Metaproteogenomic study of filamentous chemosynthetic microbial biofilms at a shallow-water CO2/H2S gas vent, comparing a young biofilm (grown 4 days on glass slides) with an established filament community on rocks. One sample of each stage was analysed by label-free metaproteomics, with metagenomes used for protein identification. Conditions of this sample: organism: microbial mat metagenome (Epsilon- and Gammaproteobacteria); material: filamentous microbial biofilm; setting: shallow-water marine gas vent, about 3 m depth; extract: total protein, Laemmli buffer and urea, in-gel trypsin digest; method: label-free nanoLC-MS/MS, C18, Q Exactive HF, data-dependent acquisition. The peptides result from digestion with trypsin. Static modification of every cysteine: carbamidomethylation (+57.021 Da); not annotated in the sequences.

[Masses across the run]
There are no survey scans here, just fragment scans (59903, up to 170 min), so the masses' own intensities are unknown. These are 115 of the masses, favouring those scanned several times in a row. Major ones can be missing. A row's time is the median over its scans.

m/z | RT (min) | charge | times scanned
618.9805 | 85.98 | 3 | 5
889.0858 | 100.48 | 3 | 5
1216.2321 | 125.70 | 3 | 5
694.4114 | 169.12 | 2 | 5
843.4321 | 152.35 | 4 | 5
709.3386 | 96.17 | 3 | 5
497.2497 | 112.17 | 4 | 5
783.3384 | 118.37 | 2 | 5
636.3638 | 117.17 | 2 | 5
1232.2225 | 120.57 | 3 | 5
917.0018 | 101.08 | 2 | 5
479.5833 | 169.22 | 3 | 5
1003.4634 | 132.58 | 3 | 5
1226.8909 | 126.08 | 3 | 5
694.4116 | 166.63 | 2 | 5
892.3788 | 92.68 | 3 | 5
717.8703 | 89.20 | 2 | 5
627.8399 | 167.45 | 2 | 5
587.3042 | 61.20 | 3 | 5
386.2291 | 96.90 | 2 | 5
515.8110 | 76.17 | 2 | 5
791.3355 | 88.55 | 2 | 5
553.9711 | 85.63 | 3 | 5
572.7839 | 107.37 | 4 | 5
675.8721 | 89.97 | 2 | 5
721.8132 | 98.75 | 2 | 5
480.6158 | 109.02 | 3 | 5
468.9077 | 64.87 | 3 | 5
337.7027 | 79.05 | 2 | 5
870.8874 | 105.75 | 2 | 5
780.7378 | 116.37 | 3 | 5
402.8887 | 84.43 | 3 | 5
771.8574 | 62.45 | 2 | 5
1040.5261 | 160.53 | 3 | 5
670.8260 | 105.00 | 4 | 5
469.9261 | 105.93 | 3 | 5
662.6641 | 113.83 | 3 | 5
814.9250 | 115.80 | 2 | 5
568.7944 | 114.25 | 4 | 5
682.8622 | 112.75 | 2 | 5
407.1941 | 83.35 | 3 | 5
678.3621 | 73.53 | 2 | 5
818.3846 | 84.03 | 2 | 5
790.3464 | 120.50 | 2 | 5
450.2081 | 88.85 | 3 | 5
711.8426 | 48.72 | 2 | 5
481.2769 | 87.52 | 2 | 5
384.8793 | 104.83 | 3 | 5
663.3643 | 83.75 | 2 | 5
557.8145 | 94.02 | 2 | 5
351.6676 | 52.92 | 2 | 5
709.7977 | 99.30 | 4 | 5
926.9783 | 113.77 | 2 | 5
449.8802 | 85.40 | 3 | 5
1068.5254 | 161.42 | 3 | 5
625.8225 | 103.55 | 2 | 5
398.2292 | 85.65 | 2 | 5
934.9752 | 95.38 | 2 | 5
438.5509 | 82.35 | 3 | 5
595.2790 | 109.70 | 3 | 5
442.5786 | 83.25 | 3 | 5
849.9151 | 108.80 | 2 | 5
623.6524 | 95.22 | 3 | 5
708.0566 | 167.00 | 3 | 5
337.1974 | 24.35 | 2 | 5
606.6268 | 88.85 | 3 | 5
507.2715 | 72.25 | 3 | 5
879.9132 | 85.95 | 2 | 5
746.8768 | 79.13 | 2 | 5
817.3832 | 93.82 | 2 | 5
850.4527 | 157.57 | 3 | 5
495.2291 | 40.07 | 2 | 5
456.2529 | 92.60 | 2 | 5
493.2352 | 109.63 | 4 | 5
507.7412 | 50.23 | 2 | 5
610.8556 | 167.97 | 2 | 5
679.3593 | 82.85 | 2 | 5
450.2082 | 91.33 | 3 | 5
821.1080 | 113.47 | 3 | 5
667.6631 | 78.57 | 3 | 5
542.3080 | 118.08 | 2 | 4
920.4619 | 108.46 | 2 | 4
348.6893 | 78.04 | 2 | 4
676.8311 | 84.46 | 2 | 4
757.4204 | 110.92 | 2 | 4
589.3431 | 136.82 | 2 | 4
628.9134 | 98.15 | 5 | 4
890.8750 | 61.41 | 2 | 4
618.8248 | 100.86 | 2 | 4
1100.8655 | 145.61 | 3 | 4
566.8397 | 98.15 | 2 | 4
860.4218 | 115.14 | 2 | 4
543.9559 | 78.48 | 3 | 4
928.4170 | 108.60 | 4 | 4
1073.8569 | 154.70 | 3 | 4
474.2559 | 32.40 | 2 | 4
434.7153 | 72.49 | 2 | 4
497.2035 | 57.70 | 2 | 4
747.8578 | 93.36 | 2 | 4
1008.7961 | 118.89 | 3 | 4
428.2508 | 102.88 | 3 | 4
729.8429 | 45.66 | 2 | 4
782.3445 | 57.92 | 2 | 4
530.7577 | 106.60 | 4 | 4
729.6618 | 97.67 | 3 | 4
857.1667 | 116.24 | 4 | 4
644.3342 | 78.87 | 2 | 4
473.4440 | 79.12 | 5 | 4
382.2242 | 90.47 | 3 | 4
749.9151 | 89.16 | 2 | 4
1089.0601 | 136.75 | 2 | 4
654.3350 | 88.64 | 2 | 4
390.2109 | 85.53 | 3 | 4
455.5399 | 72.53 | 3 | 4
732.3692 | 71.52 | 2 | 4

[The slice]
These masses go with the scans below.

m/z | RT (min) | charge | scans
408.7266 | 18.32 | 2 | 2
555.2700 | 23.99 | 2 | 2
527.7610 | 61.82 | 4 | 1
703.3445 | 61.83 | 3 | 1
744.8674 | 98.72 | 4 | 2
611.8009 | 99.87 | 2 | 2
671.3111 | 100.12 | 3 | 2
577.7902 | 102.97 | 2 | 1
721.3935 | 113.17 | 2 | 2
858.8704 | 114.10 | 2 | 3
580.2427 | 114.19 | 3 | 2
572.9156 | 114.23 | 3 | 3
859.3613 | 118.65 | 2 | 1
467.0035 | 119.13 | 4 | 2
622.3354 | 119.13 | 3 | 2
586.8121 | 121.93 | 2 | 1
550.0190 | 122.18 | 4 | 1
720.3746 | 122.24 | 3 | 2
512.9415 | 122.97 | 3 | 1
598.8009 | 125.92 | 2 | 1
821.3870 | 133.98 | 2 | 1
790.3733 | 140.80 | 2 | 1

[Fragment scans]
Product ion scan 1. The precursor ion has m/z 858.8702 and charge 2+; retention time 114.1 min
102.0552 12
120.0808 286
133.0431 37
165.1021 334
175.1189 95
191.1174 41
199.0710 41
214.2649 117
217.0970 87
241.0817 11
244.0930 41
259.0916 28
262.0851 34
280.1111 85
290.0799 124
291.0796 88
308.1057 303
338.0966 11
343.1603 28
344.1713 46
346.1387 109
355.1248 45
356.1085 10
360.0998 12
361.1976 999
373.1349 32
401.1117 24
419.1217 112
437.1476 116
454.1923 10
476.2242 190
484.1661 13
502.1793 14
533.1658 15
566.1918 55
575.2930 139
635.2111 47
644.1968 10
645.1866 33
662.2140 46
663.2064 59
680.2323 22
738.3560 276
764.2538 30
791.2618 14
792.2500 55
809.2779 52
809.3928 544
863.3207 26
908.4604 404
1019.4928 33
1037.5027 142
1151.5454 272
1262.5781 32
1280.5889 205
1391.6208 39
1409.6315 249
Candidate: FCEENEVAYVDWR - very strong, 99%
Labelled peaks: 175.1189 y1; 361.1976 y2; 476.2242 y3; 575.2930 y4; 738.3560 y5; 809.3928 y6; 908.4604 y7; 1037.5027 y8; 1151.5454 y9; 1280.5889 y10; 1409.6315 y11; 308.1057 b2; 437.1476 b3; 566.1918 b4; 680.2323 b5; 809.2779 b6; 344.1713 y2-17; 1019.4928 y8-18; 1262.5781 y10-18; 1391.6208 y11-18; 663.2064 b5-17; 791.2618 b6-18; 792.2500 b6-17; 280.1111 a2; 241.0817 internal EE-18; 244.0930 internal EN; 259.0916 internal EE; 262.0851 internal CE-28; 290.0799 internal CE; 343.1603 internal NEV; 355.1248 internal EEN-18; 373.1349 internal EEN; 401.1117 internal CEE-18; 419.1217 internal CEE; 502.1793 internal EENE; 533.1658 internal CEEN; 102.0552 Imm-E; 120.0808 Imm-F; 133.0431 Imm-C(cam)

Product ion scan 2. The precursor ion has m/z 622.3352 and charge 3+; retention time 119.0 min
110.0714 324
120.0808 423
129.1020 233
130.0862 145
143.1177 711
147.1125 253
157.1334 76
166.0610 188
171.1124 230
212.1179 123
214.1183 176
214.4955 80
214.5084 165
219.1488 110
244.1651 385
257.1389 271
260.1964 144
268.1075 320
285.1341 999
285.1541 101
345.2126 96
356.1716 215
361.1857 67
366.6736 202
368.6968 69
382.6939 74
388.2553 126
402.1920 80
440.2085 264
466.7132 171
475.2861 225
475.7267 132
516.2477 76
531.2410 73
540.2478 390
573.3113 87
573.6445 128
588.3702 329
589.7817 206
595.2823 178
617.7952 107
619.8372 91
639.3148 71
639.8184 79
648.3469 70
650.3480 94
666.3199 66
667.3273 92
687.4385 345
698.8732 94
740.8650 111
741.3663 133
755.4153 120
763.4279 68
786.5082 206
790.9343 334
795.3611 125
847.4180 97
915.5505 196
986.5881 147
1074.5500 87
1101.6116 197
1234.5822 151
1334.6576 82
Candidate: FHALTGHDAEVVLSGALK - very strong, 99%
Labelled peaks: 147.1125 y1; 260.1964 y2; 388.2553 y4; 475.2861 y5; 588.3702 y6; 687.4385 y7; 786.5082 y8; 915.5505 y9; 986.5881 y10; 1101.6116 y11; 619.8372 y12^2; 648.3469 y13^2; 698.8732 y14^2; 755.4153 y15^2; 790.9343 y16^2; 573.3113 y17^3; 285.1341 b2; 356.1716 b3; 382.6939 b7^2; 440.2085 b8^2; 475.7267 b9^2; 540.2478 b10^2; 589.7817 b11^2; 639.3148 b12^2; 129.1020 y1-18; 130.0862 y1-17; 531.2410 b10-18^2; 257.1389 a2; 110.0714 Imm-H; 120.0808 Imm-F; 573.6445 y17^3 iso1; 639.8184 b12^2 iso1
Probable second peptide in the scan: AVGGVFVCSSHLSAFTPK, 3+, precursor 621.99. Ions: 171.1124 b2; 244.1651 y2; 285.1541 b4; 345.2126 y3; 650.3480 y6; 763.4279 y7; 1074.5500 y10; 1234.5822 y11

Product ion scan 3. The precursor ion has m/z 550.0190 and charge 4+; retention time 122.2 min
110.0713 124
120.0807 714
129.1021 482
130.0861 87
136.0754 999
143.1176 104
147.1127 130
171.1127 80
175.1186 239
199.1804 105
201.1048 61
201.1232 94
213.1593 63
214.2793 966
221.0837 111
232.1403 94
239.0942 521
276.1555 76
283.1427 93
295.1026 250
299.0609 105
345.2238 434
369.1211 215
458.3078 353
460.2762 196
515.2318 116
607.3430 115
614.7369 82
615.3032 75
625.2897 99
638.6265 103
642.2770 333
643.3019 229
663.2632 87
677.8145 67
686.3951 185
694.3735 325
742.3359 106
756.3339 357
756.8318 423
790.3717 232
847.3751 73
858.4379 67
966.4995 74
Candidate: AVIPCNINHPEVEPMIIGR plus a calcium ion in place of two protons (+37.947 Da), site not determined - weak, 40%; something else - weak, 60%
Labelled peaks: 175.1186 y1; 232.1403 y2; 345.2238 y3; 458.3078 y4; 686.3951 y6; 638.6265 y16^3; 171.1127 b2; 642.2770 b11^2; 756.3339 b13^2; 143.1176 a2; 110.0713 Imm-H; 756.8318 b13^2 iso1

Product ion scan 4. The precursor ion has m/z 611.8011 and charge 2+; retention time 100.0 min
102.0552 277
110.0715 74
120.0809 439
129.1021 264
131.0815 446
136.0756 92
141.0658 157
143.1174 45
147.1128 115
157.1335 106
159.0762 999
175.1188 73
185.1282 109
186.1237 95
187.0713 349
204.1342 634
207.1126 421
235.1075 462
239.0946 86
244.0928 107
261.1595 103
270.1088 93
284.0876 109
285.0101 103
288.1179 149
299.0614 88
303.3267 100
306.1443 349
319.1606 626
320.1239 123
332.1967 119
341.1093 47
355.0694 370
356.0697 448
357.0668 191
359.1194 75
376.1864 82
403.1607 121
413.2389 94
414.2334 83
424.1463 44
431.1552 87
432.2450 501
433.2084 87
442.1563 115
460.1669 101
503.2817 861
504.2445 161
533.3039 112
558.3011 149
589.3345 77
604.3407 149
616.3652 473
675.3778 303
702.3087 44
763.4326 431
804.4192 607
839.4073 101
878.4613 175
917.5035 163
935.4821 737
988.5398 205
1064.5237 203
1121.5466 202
Candidate: TGS[+27.9949]GEFLALDGK - strong, 85%; something else - very weak, 15%
Labelled peaks: 147.1128 y1; 204.1342 y2; 319.1606 y3; 432.2450 y4; 503.2817 y5; 616.3652 y6; 763.4326 y7; 1064.5237 y10; 1121.5466 y11; 159.0762 b2; 460.1669 b5; 129.1021 y1-18; 186.1237 y2-18; 414.2334 y4-18; 141.0658 b2-18; 442.1563 b5-18; 702.3087 b7-18; 131.0815 a2; 157.1335 internal LA-28; 185.1282 internal LA; 187.0713 internal GE; 261.1595 internal FL; 332.1967 internal FLA; 359.1194 internal GS[+27.9949]GE; 413.2389 internal LALD; 102.0552 Imm-E; 120.0809 Imm-F

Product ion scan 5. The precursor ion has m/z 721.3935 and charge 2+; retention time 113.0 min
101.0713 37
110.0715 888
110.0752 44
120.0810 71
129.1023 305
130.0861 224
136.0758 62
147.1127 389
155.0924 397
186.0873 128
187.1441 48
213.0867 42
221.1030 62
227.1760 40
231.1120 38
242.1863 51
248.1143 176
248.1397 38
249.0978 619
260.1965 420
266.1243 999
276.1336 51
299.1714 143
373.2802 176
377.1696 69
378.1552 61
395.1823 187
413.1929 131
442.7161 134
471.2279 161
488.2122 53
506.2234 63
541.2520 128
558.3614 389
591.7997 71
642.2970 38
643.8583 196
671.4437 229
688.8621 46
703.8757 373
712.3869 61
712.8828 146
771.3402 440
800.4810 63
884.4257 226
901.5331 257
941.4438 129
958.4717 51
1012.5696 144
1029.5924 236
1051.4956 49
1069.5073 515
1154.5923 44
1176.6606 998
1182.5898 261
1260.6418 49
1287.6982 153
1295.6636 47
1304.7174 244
Candidate: HQFQTEIGQLLK - very strong, 99%
Labelled peaks: 147.1127 y1; 260.1965 y2; 373.2802 y3; 558.3614 y5; 671.4437 y6; 800.4810 y7; 901.5331 y8; 1029.5924 y9; 1176.6606 y10; 1304.7174 y11; 266.1243 b2; 413.1929 b3; 541.2520 b4; 642.2970 b5; 771.3402 b6; 884.4257 b7; 442.7161 b7^2; 941.4438 b8; 471.2279 b8^2; 1069.5073 b9; 1182.5898 b10; 591.7997 b10^2; 1295.6636 b11; 129.1023 y1-18; 130.0861 y1-17; 242.1863 y2-18; 1012.5696 y9-17; 1287.6982 y11-17; 643.8583 y11-18^2; 248.1143 b2-18; 249.0978 b2-17; 395.1823 b3-18; 377.1696 b6-18^2; 1051.4956 b9-18; 1154.5923 a10; 712.3869 precursor-18^2; 712.8828 precursor-17^2; 186.0873 internal GQ; 227.1760 internal LL; 248.1397 internal QF-28; 276.1336 internal QF; 299.1714 internal IGQ; 506.2234 internal FQTE; 101.0713 Imm-Q; 110.0715 Imm-H; 120.0810 Imm-F

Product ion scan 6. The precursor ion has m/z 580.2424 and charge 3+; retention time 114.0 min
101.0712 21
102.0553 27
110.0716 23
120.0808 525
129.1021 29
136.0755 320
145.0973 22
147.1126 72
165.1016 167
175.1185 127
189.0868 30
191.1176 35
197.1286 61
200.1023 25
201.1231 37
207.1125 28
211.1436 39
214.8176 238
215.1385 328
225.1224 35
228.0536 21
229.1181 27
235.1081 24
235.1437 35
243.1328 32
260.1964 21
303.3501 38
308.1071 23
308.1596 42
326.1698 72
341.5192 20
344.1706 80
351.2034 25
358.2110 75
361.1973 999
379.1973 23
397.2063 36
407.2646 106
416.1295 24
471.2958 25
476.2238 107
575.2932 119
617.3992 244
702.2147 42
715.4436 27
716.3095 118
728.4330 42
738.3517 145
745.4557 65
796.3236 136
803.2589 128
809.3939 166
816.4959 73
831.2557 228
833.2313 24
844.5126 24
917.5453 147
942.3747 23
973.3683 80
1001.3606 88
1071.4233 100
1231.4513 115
Compared with scan 1, this peptide measures about 21.98 Da heavier. Recurring here: that scan's b2, y1, y2, y3, y4, y5 and y6. Shifted by that mass: that scan's b5 to 702.2147, b6 to 831.2557.
Candidate: FCEENEVAYVDWR plus a sodium ion in place of a proton (+21.982 Da), site not determined - strong, 90%
Labelled peaks: 175.1185 y1; 361.1973 y2; 476.2238 y3; 575.2932 y4; 738.3517 y5; 809.3939 y6; 716.3095 y11^2; 796.3236 y12^2; 308.1071 b2; 702.2147 b5; 831.2557 b6; 1001.3606 b8; 344.1706 y2-17; 803.2589 a6; 973.3683 a8; 201.1231 internal EV-28; 207.1125 internal AY-28; 229.1181 internal EV; 235.1081 internal AY; 102.0553 Imm-E; 120.0808 Imm-F; 136.0755 Imm-Y

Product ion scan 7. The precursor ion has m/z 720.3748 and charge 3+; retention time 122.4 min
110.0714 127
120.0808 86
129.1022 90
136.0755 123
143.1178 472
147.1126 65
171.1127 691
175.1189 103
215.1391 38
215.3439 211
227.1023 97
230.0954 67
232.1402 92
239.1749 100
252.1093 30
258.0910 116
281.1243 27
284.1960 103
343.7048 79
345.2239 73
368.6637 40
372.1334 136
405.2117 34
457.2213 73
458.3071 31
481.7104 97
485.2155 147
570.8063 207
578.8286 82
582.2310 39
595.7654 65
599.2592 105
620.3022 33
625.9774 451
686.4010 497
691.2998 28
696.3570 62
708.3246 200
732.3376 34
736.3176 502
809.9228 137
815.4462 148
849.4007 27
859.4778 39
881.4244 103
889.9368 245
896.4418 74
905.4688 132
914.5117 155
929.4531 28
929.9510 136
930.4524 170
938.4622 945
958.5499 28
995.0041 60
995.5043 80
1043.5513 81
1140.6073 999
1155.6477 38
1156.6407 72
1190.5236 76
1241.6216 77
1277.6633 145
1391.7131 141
Candidate: AVIPCNINHPEVEPMIIGR - very strong, 99%
Labelled peaks: 175.1189 y1; 232.1402 y2; 345.2239 y3; 458.3071 y4; 686.4010 y6; 343.7048 y6^2; 815.4462 y7; 914.5117 y8; 1043.5513 y9; 1140.6073 y10; 570.8063 y10^2; 1277.6633 y11; 1391.7131 y12; 696.3570 y12^2; 809.9228 y14^2; 889.9368 y15^2; 938.4622 y16^2; 625.9774 y16^3; 995.0041 y17^2; 171.1127 b2; 284.1960 b3; 881.4244 y15-17^2; 929.4531 y16-18^2; 929.9510 y16-17^2; 143.1178 a2; 227.1023 internal PE; 230.0954 internal PC-28; 252.1093 internal NH; 258.0910 internal PC; 372.1334 internal PCN; 485.2155 internal IPCN; 599.2592 internal PCNIN; 736.3176 internal PCNINH; 110.0714 Imm-H; 930.4524 y16-17^2 iso1; 995.5043 y17^2 iso1

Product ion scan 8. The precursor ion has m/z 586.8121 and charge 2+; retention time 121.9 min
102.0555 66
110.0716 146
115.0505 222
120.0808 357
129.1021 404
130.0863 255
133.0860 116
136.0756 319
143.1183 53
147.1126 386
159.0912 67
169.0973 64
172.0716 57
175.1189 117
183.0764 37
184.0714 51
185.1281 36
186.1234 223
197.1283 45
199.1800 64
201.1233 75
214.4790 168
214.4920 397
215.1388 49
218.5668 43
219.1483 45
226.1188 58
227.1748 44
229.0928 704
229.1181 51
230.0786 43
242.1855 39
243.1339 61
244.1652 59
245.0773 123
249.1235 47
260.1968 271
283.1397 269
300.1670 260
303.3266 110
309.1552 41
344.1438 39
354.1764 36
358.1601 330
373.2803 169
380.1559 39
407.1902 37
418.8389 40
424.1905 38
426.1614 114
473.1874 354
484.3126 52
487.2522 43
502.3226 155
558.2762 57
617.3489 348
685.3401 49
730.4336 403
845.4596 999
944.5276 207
Candidate: GGNVDLDELLK - very strong, 99%
Labelled peaks: 147.1126 y1; 260.1968 y2; 373.2803 y3; 502.3226 y4; 617.3489 y5; 730.4336 y6; 845.4596 y7; 944.5276 y8; 115.0505 b2; 229.0928 b3; 129.1021 y1-18; 130.0863 y1-17; 242.1855 y2-18; 484.3126 y4-18; 426.1614 b5-17; 172.0716 internal GN; 199.1800 internal LL-28; 201.1233 internal DL-28; 215.1388 internal EL-28; 227.1748 internal LL; 229.1181 internal DL; 243.1339 internal EL; 245.0773 internal DE; 344.1438 internal DLD; 358.1601 internal LDE; 473.1874 internal DLDE; 102.0555 Imm-E

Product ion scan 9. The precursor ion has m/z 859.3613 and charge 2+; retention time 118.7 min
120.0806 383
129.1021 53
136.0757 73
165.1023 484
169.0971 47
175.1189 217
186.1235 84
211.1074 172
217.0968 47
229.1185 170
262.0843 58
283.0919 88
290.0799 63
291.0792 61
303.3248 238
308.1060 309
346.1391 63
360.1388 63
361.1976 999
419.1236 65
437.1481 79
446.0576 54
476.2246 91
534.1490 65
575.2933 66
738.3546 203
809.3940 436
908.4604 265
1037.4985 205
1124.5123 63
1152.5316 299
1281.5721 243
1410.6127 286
Relative to scan 1, the neutral mass is about 0.98 Da heavier. Shared peaks include scan 1's y1, y2, y3, y4, y5, y6, y7 and y8. Moved by the same mass: scan 1's y9 to 1152.5316, y10 to 1281.5721, y11 to 1410.6127.
Candidate: FCEEN[+0.9840]EVAYVDWR - very strong, 99%
Labelled peaks: 175.1189 y1; 361.1976 y2; 476.2246 y3; 575.2933 y4; 738.3546 y5; 809.3940 y6; 908.4604 y7; 1037.4985 y8; 1152.5316 y9; 1281.5721 y10; 1410.6127 y11; 308.1060 b2; 437.1481 b3; 211.1074 internal EV-18; 229.1185 internal EV; 262.0843 internal CE-28; 290.0799 internal CE; 419.1236 internal CEE; 534.1490 internal CEEN[+0.9840]; 120.0806 Imm-F; 136.0757 Imm-Y

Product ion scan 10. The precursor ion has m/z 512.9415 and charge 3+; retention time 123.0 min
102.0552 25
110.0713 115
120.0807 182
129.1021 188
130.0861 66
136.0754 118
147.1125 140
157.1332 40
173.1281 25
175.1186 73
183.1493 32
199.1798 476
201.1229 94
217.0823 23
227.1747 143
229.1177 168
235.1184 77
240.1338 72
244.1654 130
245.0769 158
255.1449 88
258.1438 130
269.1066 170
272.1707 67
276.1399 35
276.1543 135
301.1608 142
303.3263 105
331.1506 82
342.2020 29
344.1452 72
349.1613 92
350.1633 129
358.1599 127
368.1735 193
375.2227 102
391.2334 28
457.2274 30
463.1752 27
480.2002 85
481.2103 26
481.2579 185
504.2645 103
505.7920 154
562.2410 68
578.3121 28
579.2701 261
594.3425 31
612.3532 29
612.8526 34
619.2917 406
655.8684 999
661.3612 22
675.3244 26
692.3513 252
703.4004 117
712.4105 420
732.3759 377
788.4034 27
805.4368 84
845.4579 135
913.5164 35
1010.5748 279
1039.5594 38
Candidate: NPHMVLLLDEVEK - very strong, 99%
Labelled peaks: 147.1125 y1; 276.1543 y2; 375.2227 y3; 504.2645 y4; 619.2917 y5; 732.3759 y6; 845.4579 y7; 349.1613 b3; 480.2002 b4; 579.2701 b5; 692.3513 b6; 805.4368 b7; 129.1021 y1-18; 130.0861 y1-17; 258.1438 y2-18; 331.1506 b3-18; 463.1752 b4-17; 562.2410 b5-17; 675.3244 b6-17; 788.4034 b7-17; 342.2020 internal LLD; 344.1452 internal DEV; 358.1599 internal LDE; 368.1735 internal HMV; 457.2274 internal LDEV; 481.2579 internal HMVL; 578.3121 internal PHMVL; 102.0552 Imm-E; 110.0713 Imm-H

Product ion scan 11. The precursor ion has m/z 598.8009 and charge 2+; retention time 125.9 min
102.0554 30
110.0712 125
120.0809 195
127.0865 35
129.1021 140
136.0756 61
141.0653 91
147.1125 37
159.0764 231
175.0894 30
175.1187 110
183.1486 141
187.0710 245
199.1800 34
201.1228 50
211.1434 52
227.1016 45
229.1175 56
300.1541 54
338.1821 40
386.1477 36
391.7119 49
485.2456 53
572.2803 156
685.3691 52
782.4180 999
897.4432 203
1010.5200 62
Candidate: GEIDPLSFYR - very strong, 99%
Labelled peaks: 175.1187 y1; 338.1821 y2; 485.2456 y3; 572.2803 y4; 685.3691 y5; 782.4180 y6; 391.7119 y6^2; 897.4432 y7; 1010.5200 y8; 187.0710 b2; 300.1541 b3; 159.0764 a2; 183.1486 internal PL-28; 201.1228 internal LS; 211.1434 internal PL; 229.1175 internal ID; 102.0554 Imm-E; 120.0809 Imm-F; 136.0756 Imm-Y

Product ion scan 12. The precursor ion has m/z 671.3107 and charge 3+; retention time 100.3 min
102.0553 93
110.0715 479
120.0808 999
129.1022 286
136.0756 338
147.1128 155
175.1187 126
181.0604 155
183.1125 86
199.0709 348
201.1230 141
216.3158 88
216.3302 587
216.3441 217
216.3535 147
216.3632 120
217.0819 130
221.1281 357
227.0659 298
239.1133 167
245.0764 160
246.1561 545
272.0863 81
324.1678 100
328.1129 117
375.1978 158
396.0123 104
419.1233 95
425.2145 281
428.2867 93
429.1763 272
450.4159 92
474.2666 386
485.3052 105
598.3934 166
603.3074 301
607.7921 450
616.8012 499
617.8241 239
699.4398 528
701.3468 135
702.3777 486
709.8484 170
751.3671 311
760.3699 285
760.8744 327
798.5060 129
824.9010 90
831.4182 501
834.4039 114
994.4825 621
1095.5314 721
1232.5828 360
Candidate: EDTFTSVHTYEVEVEAR - very strong, 99%
Labelled peaks: 175.1187 y1; 246.1561 y2; 375.1978 y3; 474.2666 y4; 603.3074 y5; 702.3777 y6; 831.4182 y7; 994.4825 y8; 1095.5314 y9; 1232.5828 y10; 616.8012 y10^2; 709.8484 y12^2; 760.3699 y13^2; 245.0764 b2; 607.7921 y10-18^2; 751.3671 y13-18^2; 824.9010 y14-18^2; 227.0659 b2-18; 328.1129 b3-18; 102.0553 a1; 217.0819 a2; 239.1133 internal HT; 324.1678 internal SVH; 425.2145 internal TSVH; 110.0715 Imm-H; 120.0808 Imm-F; 136.0756 Imm-Y; 760.8744 y13^2 iso1

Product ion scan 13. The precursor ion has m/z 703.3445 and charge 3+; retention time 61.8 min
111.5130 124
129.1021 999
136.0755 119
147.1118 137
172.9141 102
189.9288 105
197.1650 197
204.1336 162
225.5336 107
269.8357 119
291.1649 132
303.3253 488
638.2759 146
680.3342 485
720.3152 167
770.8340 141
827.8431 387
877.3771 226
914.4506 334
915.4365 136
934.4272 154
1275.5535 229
Candidate: KIIVDTYGGSCPHGGGAFSGK - strong, 90%
Labelled peaks: 147.1118 y1; 204.1336 y2; 291.1649 y3; 680.3342 y8; 914.4506 y10; 1275.5535 y14; 638.2759 y14^2; 827.8431 y17^2; 877.3771 y18^2; 129.1021 y1-18; 136.0755 Imm-Y

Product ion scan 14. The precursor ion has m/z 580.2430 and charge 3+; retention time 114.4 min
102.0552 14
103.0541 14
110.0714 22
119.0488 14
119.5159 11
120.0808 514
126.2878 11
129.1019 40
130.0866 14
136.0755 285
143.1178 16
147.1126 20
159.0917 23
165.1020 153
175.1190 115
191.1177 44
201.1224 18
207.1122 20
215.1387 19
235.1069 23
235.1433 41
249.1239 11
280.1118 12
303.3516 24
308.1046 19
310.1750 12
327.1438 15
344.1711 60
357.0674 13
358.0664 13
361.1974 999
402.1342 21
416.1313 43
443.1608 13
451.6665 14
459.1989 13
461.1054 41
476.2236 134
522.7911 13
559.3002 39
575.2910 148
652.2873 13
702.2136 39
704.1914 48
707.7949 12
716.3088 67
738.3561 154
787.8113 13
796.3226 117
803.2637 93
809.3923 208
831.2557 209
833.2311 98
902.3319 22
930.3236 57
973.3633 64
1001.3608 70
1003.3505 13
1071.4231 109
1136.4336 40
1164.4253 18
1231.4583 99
Same precursor as scan 6 and at about the same time. Shared peaks include scan 6's y1, y2, y3, y4, y5, y6, y11^2 and y12^2.
Candidate: FCEENEVAYVDWR + a sodium ion in place of a proton (+21.982 Da) (site open) - strong, 90%
Labelled peaks: 175.1190 y1; 361.1974 y2; 476.2236 y3; 575.2910 y4; 738.3561 y5; 809.3923 y6; 716.3088 y11^2; 796.3226 y12^2; 308.1046 b2; 702.2136 b5; 831.2557 b6; 930.3236 b7; 1001.3608 b8; 1164.4253 b9; 344.1711 y2-17; 459.1989 y3-17; 707.7949 y11-17^2; 787.8113 y12-17^2; 280.1118 a2; 803.2637 a6; 902.3319 a7; 973.3633 a8; 1136.4336 a9; 207.1122 internal AY-28; 235.1069 internal AY; 102.0552 Imm-E; 120.0808 Imm-F; 136.0755 Imm-Y; 159.0917 Imm-W

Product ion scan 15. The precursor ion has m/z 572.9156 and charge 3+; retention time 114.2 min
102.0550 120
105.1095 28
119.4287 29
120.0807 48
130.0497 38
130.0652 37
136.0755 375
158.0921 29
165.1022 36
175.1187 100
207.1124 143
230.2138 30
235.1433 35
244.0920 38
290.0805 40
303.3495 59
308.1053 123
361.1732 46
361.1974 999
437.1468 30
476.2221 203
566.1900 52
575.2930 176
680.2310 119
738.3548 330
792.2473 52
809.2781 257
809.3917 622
The same neutral mass as scan 1, in a different charge state and at about the same time. Shared peaks include scan 1's b5, b6, y1, y2, y3, y4, y5 and y6.
Candidate: FCEENEVAYVDWR - very strong, 99%
Labelled peaks: 175.1187 y1; 361.1974 y2; 476.2221 y3; 575.2930 y4; 738.3548 y5; 809.3917 y6; 308.1053 b2; 437.1468 b3; 566.1900 b4; 680.2310 b5; 809.2781 b6; 158.0921 y1-17; 792.2473 b6-17; 244.0920 internal EN; 290.0805 internal CE; 102.0550 Imm-E; 120.0807 Imm-F; 136.0755 Imm-Y

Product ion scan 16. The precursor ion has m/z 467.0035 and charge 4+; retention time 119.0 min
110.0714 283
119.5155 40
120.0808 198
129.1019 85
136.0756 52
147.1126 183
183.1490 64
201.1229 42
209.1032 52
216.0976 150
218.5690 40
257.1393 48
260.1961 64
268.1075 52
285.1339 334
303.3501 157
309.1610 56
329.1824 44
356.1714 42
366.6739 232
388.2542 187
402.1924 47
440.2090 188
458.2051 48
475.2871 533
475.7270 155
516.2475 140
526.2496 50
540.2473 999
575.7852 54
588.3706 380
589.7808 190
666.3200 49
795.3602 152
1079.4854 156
Same neutral mass as scan 2, at another charge and at about the same time. Shared peaks include that scan's b9^2, b10^2, b11^2, y1, y2, y4, y5 and y6.
Candidate: FHALTGHDAEVVLSGALK - very strong, 99%
Labelled peaks: 147.1126 y1; 260.1961 y2; 388.2542 y4; 475.2871 y5; 588.3706 y6; 285.1339 b2; 356.1714 b3; 440.2090 b8^2; 475.7270 b9^2; 1079.4854 b10; 540.2473 b10^2; 589.7808 b11^2; 129.1019 y1-18; 257.1393 a2; 201.1229 internal LS; 209.1032 internal HA; 216.0976 internal SGA; 329.1824 internal LSGA; 110.0714 Imm-H; 120.0808 Imm-F

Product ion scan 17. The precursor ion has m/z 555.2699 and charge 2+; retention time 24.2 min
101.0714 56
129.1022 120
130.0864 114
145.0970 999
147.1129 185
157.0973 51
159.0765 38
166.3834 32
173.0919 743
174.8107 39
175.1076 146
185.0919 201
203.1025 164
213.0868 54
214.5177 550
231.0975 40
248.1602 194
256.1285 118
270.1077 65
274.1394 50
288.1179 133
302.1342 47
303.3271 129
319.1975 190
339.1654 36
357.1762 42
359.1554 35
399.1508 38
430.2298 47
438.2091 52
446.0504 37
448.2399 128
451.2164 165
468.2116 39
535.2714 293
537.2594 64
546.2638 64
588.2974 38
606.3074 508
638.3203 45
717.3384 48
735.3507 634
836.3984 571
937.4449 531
Candidate: TATTEAST[+27.9949]ATK - strong, 90%
Labelled peaks: 147.1129 y1; 248.1602 y2; 319.1975 y3; 448.2399 y4; 535.2714 y5; 606.3074 y6; 735.3507 y7; 836.3984 y8; 937.4449 y9; 173.0919 b2; 274.1394 b3; 129.1022 y1-18; 130.0864 y1-17; 430.2298 y4-18; 588.2974 y6-18; 717.3384 y7-18; 256.1285 b3-18; 357.1762 b4-18; 145.0970 a2; 546.2638 precursor-18^2; 159.0765 internal AS; 175.1076 internal TT-28; 185.0919 internal TT-18; 203.1025 internal TT; 213.0868 internal TE-18; 231.0975 internal TE; 270.1077 internal EAS-18; 288.1179 internal EAS; 302.1342 internal TEA; 359.1554 internal AST[+27.9949]A

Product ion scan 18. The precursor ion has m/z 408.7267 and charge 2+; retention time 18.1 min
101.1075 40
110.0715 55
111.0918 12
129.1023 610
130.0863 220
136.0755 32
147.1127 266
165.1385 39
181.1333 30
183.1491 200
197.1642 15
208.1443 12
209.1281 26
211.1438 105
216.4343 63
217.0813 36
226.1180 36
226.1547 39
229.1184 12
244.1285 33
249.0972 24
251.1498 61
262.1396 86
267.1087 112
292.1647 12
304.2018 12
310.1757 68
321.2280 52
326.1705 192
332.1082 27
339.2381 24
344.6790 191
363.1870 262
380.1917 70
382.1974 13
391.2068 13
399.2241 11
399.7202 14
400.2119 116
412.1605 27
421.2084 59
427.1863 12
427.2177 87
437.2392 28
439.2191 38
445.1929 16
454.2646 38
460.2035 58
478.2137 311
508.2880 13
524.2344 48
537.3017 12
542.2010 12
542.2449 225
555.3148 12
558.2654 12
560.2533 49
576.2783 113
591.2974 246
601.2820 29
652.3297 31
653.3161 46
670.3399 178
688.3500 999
Candidate: KPIDTDK - very strong, 99%
Labelled peaks: 147.1127 y1; 262.1396 y2; 363.1870 y3; 478.2137 y4; 591.2974 y5; 688.3500 y6; 344.6790 y6^2; 226.1547 b2; 339.2381 b3; 454.2646 b4; 555.3148 b5; 670.3399 b6; 129.1023 y1-18; 130.0863 y1-17; 244.1285 y2-18; 460.2035 y4-18; 208.1443 b2-18; 209.1281 b2-17; 321.2280 b3-18; 437.2392 b4-17; 537.3017 b5-18; 652.3297 b6-18; 653.3161 b6-17; 101.1075 a1; 399.7202 precursor-18^2; 400.2119 precursor-17^2; 183.1491 internal PI-28; 211.1438 internal PI; 217.0813 internal DT; 229.1184 internal ID; 326.1705 internal PID; 332.1082 internal DTD; 427.2177 internal PIDT; 445.1929 internal IDTD; 542.2449 internal PIDTD

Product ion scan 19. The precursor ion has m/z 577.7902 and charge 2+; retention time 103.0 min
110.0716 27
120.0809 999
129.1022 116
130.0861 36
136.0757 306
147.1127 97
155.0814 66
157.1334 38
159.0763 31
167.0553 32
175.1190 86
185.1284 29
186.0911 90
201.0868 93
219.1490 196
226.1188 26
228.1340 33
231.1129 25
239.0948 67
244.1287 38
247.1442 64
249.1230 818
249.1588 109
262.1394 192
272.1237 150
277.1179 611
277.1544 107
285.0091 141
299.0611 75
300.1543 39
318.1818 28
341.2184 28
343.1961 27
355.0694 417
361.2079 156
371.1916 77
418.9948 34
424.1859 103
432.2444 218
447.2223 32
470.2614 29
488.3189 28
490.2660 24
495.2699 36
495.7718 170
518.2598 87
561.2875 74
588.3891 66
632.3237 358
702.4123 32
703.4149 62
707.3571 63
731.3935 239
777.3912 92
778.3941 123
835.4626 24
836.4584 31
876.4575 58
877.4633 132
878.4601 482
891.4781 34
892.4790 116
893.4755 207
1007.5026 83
Candidate: unknown

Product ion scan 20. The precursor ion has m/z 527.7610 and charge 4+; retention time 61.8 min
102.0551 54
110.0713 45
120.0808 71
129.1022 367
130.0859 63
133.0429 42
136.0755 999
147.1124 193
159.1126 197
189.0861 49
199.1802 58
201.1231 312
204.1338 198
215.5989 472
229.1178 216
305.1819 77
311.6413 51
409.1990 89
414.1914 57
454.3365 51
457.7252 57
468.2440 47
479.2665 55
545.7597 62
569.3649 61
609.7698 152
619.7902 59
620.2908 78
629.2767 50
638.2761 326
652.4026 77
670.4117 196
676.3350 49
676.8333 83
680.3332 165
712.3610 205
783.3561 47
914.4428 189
Same neutral mass as scan 13, in a different charge state and at about the same time. Shared peaks include scan 13's y1, y2, y8, y10 and y14^2.
Candidate: KIIVDTYGGSCPHGGGAFSGK - very strong, 99%
Labelled peaks: 147.1124 y1; 204.1338 y2; 680.3332 y8; 409.1990 y9^2; 914.4428 y10; 457.7252 y10^2; 609.7698 y13^2; 638.2761 y14^2; 454.3365 b4; 569.3649 b5; 670.4117 b6; 129.1022 y1-18; 130.0859 y1-17; 629.2767 y14-18^2; 652.4026 b6-18; 110.0713 Imm-H; 120.0808 Imm-F; 133.0429 Imm-C(cam); 136.0755 Imm-Y

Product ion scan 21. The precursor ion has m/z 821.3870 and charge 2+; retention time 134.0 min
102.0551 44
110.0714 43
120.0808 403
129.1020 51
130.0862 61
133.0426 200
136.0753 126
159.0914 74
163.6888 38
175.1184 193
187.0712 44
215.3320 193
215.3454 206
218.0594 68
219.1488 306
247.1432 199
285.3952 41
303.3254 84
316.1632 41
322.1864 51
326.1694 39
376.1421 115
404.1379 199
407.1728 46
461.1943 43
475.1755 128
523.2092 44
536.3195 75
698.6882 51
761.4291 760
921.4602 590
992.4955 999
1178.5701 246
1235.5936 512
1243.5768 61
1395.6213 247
Candidate: VFCGWACPQTIFR - very strong, 99%
Labelled peaks: 175.1184 y1; 322.1864 y2; 536.3195 y4; 761.4291 y6; 921.4602 y7; 992.4955 y8; 1178.5701 y9; 1235.5936 y10; 1395.6213 y11; 247.1432 b2; 407.1728 b3; 219.1488 a2; 218.0594 internal CG; 404.1379 internal CGW; 475.1755 internal CGWA; 120.0808 Imm-F; 133.0426 Imm-C(cam); 159.0914 Imm-W

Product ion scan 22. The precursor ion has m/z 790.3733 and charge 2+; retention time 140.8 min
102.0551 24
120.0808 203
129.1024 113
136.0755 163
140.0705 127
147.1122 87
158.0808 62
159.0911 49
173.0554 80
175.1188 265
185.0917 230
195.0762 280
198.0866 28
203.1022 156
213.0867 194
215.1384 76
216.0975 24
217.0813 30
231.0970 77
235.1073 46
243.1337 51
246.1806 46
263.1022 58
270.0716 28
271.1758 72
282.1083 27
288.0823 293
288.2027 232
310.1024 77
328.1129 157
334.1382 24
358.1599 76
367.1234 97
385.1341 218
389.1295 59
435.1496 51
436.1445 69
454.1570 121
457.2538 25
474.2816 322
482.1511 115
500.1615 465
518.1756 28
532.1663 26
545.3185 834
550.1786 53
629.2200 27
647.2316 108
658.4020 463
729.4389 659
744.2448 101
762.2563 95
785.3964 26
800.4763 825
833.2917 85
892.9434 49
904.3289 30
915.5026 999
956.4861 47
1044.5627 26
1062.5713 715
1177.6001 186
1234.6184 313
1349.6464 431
Candidate: ETDGDFDAAIAWLR - very strong, 99%
Labelled peaks: 175.1188 y1; 288.2027 y2; 474.2816 y3; 545.3185 y4; 658.4020 y5; 729.4389 y6; 800.4763 y7; 915.5026 y8; 1062.5713 y9; 1177.6001 y10; 1234.6184 y11; 1349.6464 y12; 231.0970 b2; 518.1756 b5; 271.1758 y2-17; 457.2538 y3-17; 1044.5627 y9-18; 213.0867 b2-18; 328.1129 b3-18; 385.1341 b4-18; 500.1615 b5-18; 647.2316 b6-18; 762.2563 b7-18; 833.2917 b8-18; 904.3289 b9-18; 102.0551 a1; 203.1022 a2; 173.0554 internal DG; 217.0813 internal TD; 235.1073 internal DF-28; 263.1022 internal DF; 288.0823 internal DGD; 334.1382 internal FDA; 389.1295 internal TDGD; 435.1496 internal DGDF; 120.0808 Imm-F; 159.0911 Imm-W

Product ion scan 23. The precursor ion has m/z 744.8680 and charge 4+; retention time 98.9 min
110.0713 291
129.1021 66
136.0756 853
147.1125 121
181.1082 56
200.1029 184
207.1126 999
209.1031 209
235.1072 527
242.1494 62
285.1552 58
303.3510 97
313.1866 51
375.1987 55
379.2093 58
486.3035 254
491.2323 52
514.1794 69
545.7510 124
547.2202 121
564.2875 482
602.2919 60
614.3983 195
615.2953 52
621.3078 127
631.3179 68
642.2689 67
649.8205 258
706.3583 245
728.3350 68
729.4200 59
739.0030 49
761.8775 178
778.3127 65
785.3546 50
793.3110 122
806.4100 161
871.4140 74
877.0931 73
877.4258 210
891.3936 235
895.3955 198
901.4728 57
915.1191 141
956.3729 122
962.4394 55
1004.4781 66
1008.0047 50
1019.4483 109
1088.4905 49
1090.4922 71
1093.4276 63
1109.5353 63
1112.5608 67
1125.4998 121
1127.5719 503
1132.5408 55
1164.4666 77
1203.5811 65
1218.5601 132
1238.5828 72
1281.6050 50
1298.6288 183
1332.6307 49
Candidate: no confident match

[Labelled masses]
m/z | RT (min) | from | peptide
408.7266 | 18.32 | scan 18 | KPIDTDK
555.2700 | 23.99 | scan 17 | TATTEAST[+27.9949]ATK
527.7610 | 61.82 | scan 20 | KIIVDTYGGSCPHGGGAFSGK
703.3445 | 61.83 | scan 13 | KIIVDTYGGSCPHGGGAFSGK
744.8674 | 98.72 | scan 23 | no label
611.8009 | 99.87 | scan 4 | TGS[+27.9949]GEFLALDGK
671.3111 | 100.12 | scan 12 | EDTFTSVHTYEVEVEAR
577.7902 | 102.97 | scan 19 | no label
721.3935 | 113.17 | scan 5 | HQFQTEIGQLLK
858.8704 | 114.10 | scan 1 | FCEENEVAYVDWR
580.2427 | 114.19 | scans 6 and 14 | FCEENEVAYVDWR and a sodium ion in place of a proton (+21.982 Da), position not fixed by the fragments
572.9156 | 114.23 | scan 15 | FCEENEVAYVDWR
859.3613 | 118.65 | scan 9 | FCEEN[+0.9840]EVAYVDWR
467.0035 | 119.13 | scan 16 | FHALTGHDAEVVLSGALK
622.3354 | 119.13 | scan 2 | FHALTGHDAEVVLSGALK
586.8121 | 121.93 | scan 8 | GGNVDLDELLK
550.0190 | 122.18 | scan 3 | AVIPCNINHPEVEPMIIGR plus a calcium ion in place of two protons (+37.947 Da), site not determined (only a guess)
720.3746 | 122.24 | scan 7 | AVIPCNINHPEVEPMIIGR
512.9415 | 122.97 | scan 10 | NPHMVLLLDEVEK
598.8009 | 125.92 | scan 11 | GEIDPLSFYR
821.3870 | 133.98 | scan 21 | VFCGWACPQTIFR
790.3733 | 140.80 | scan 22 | ETDGDFDAAIAWLR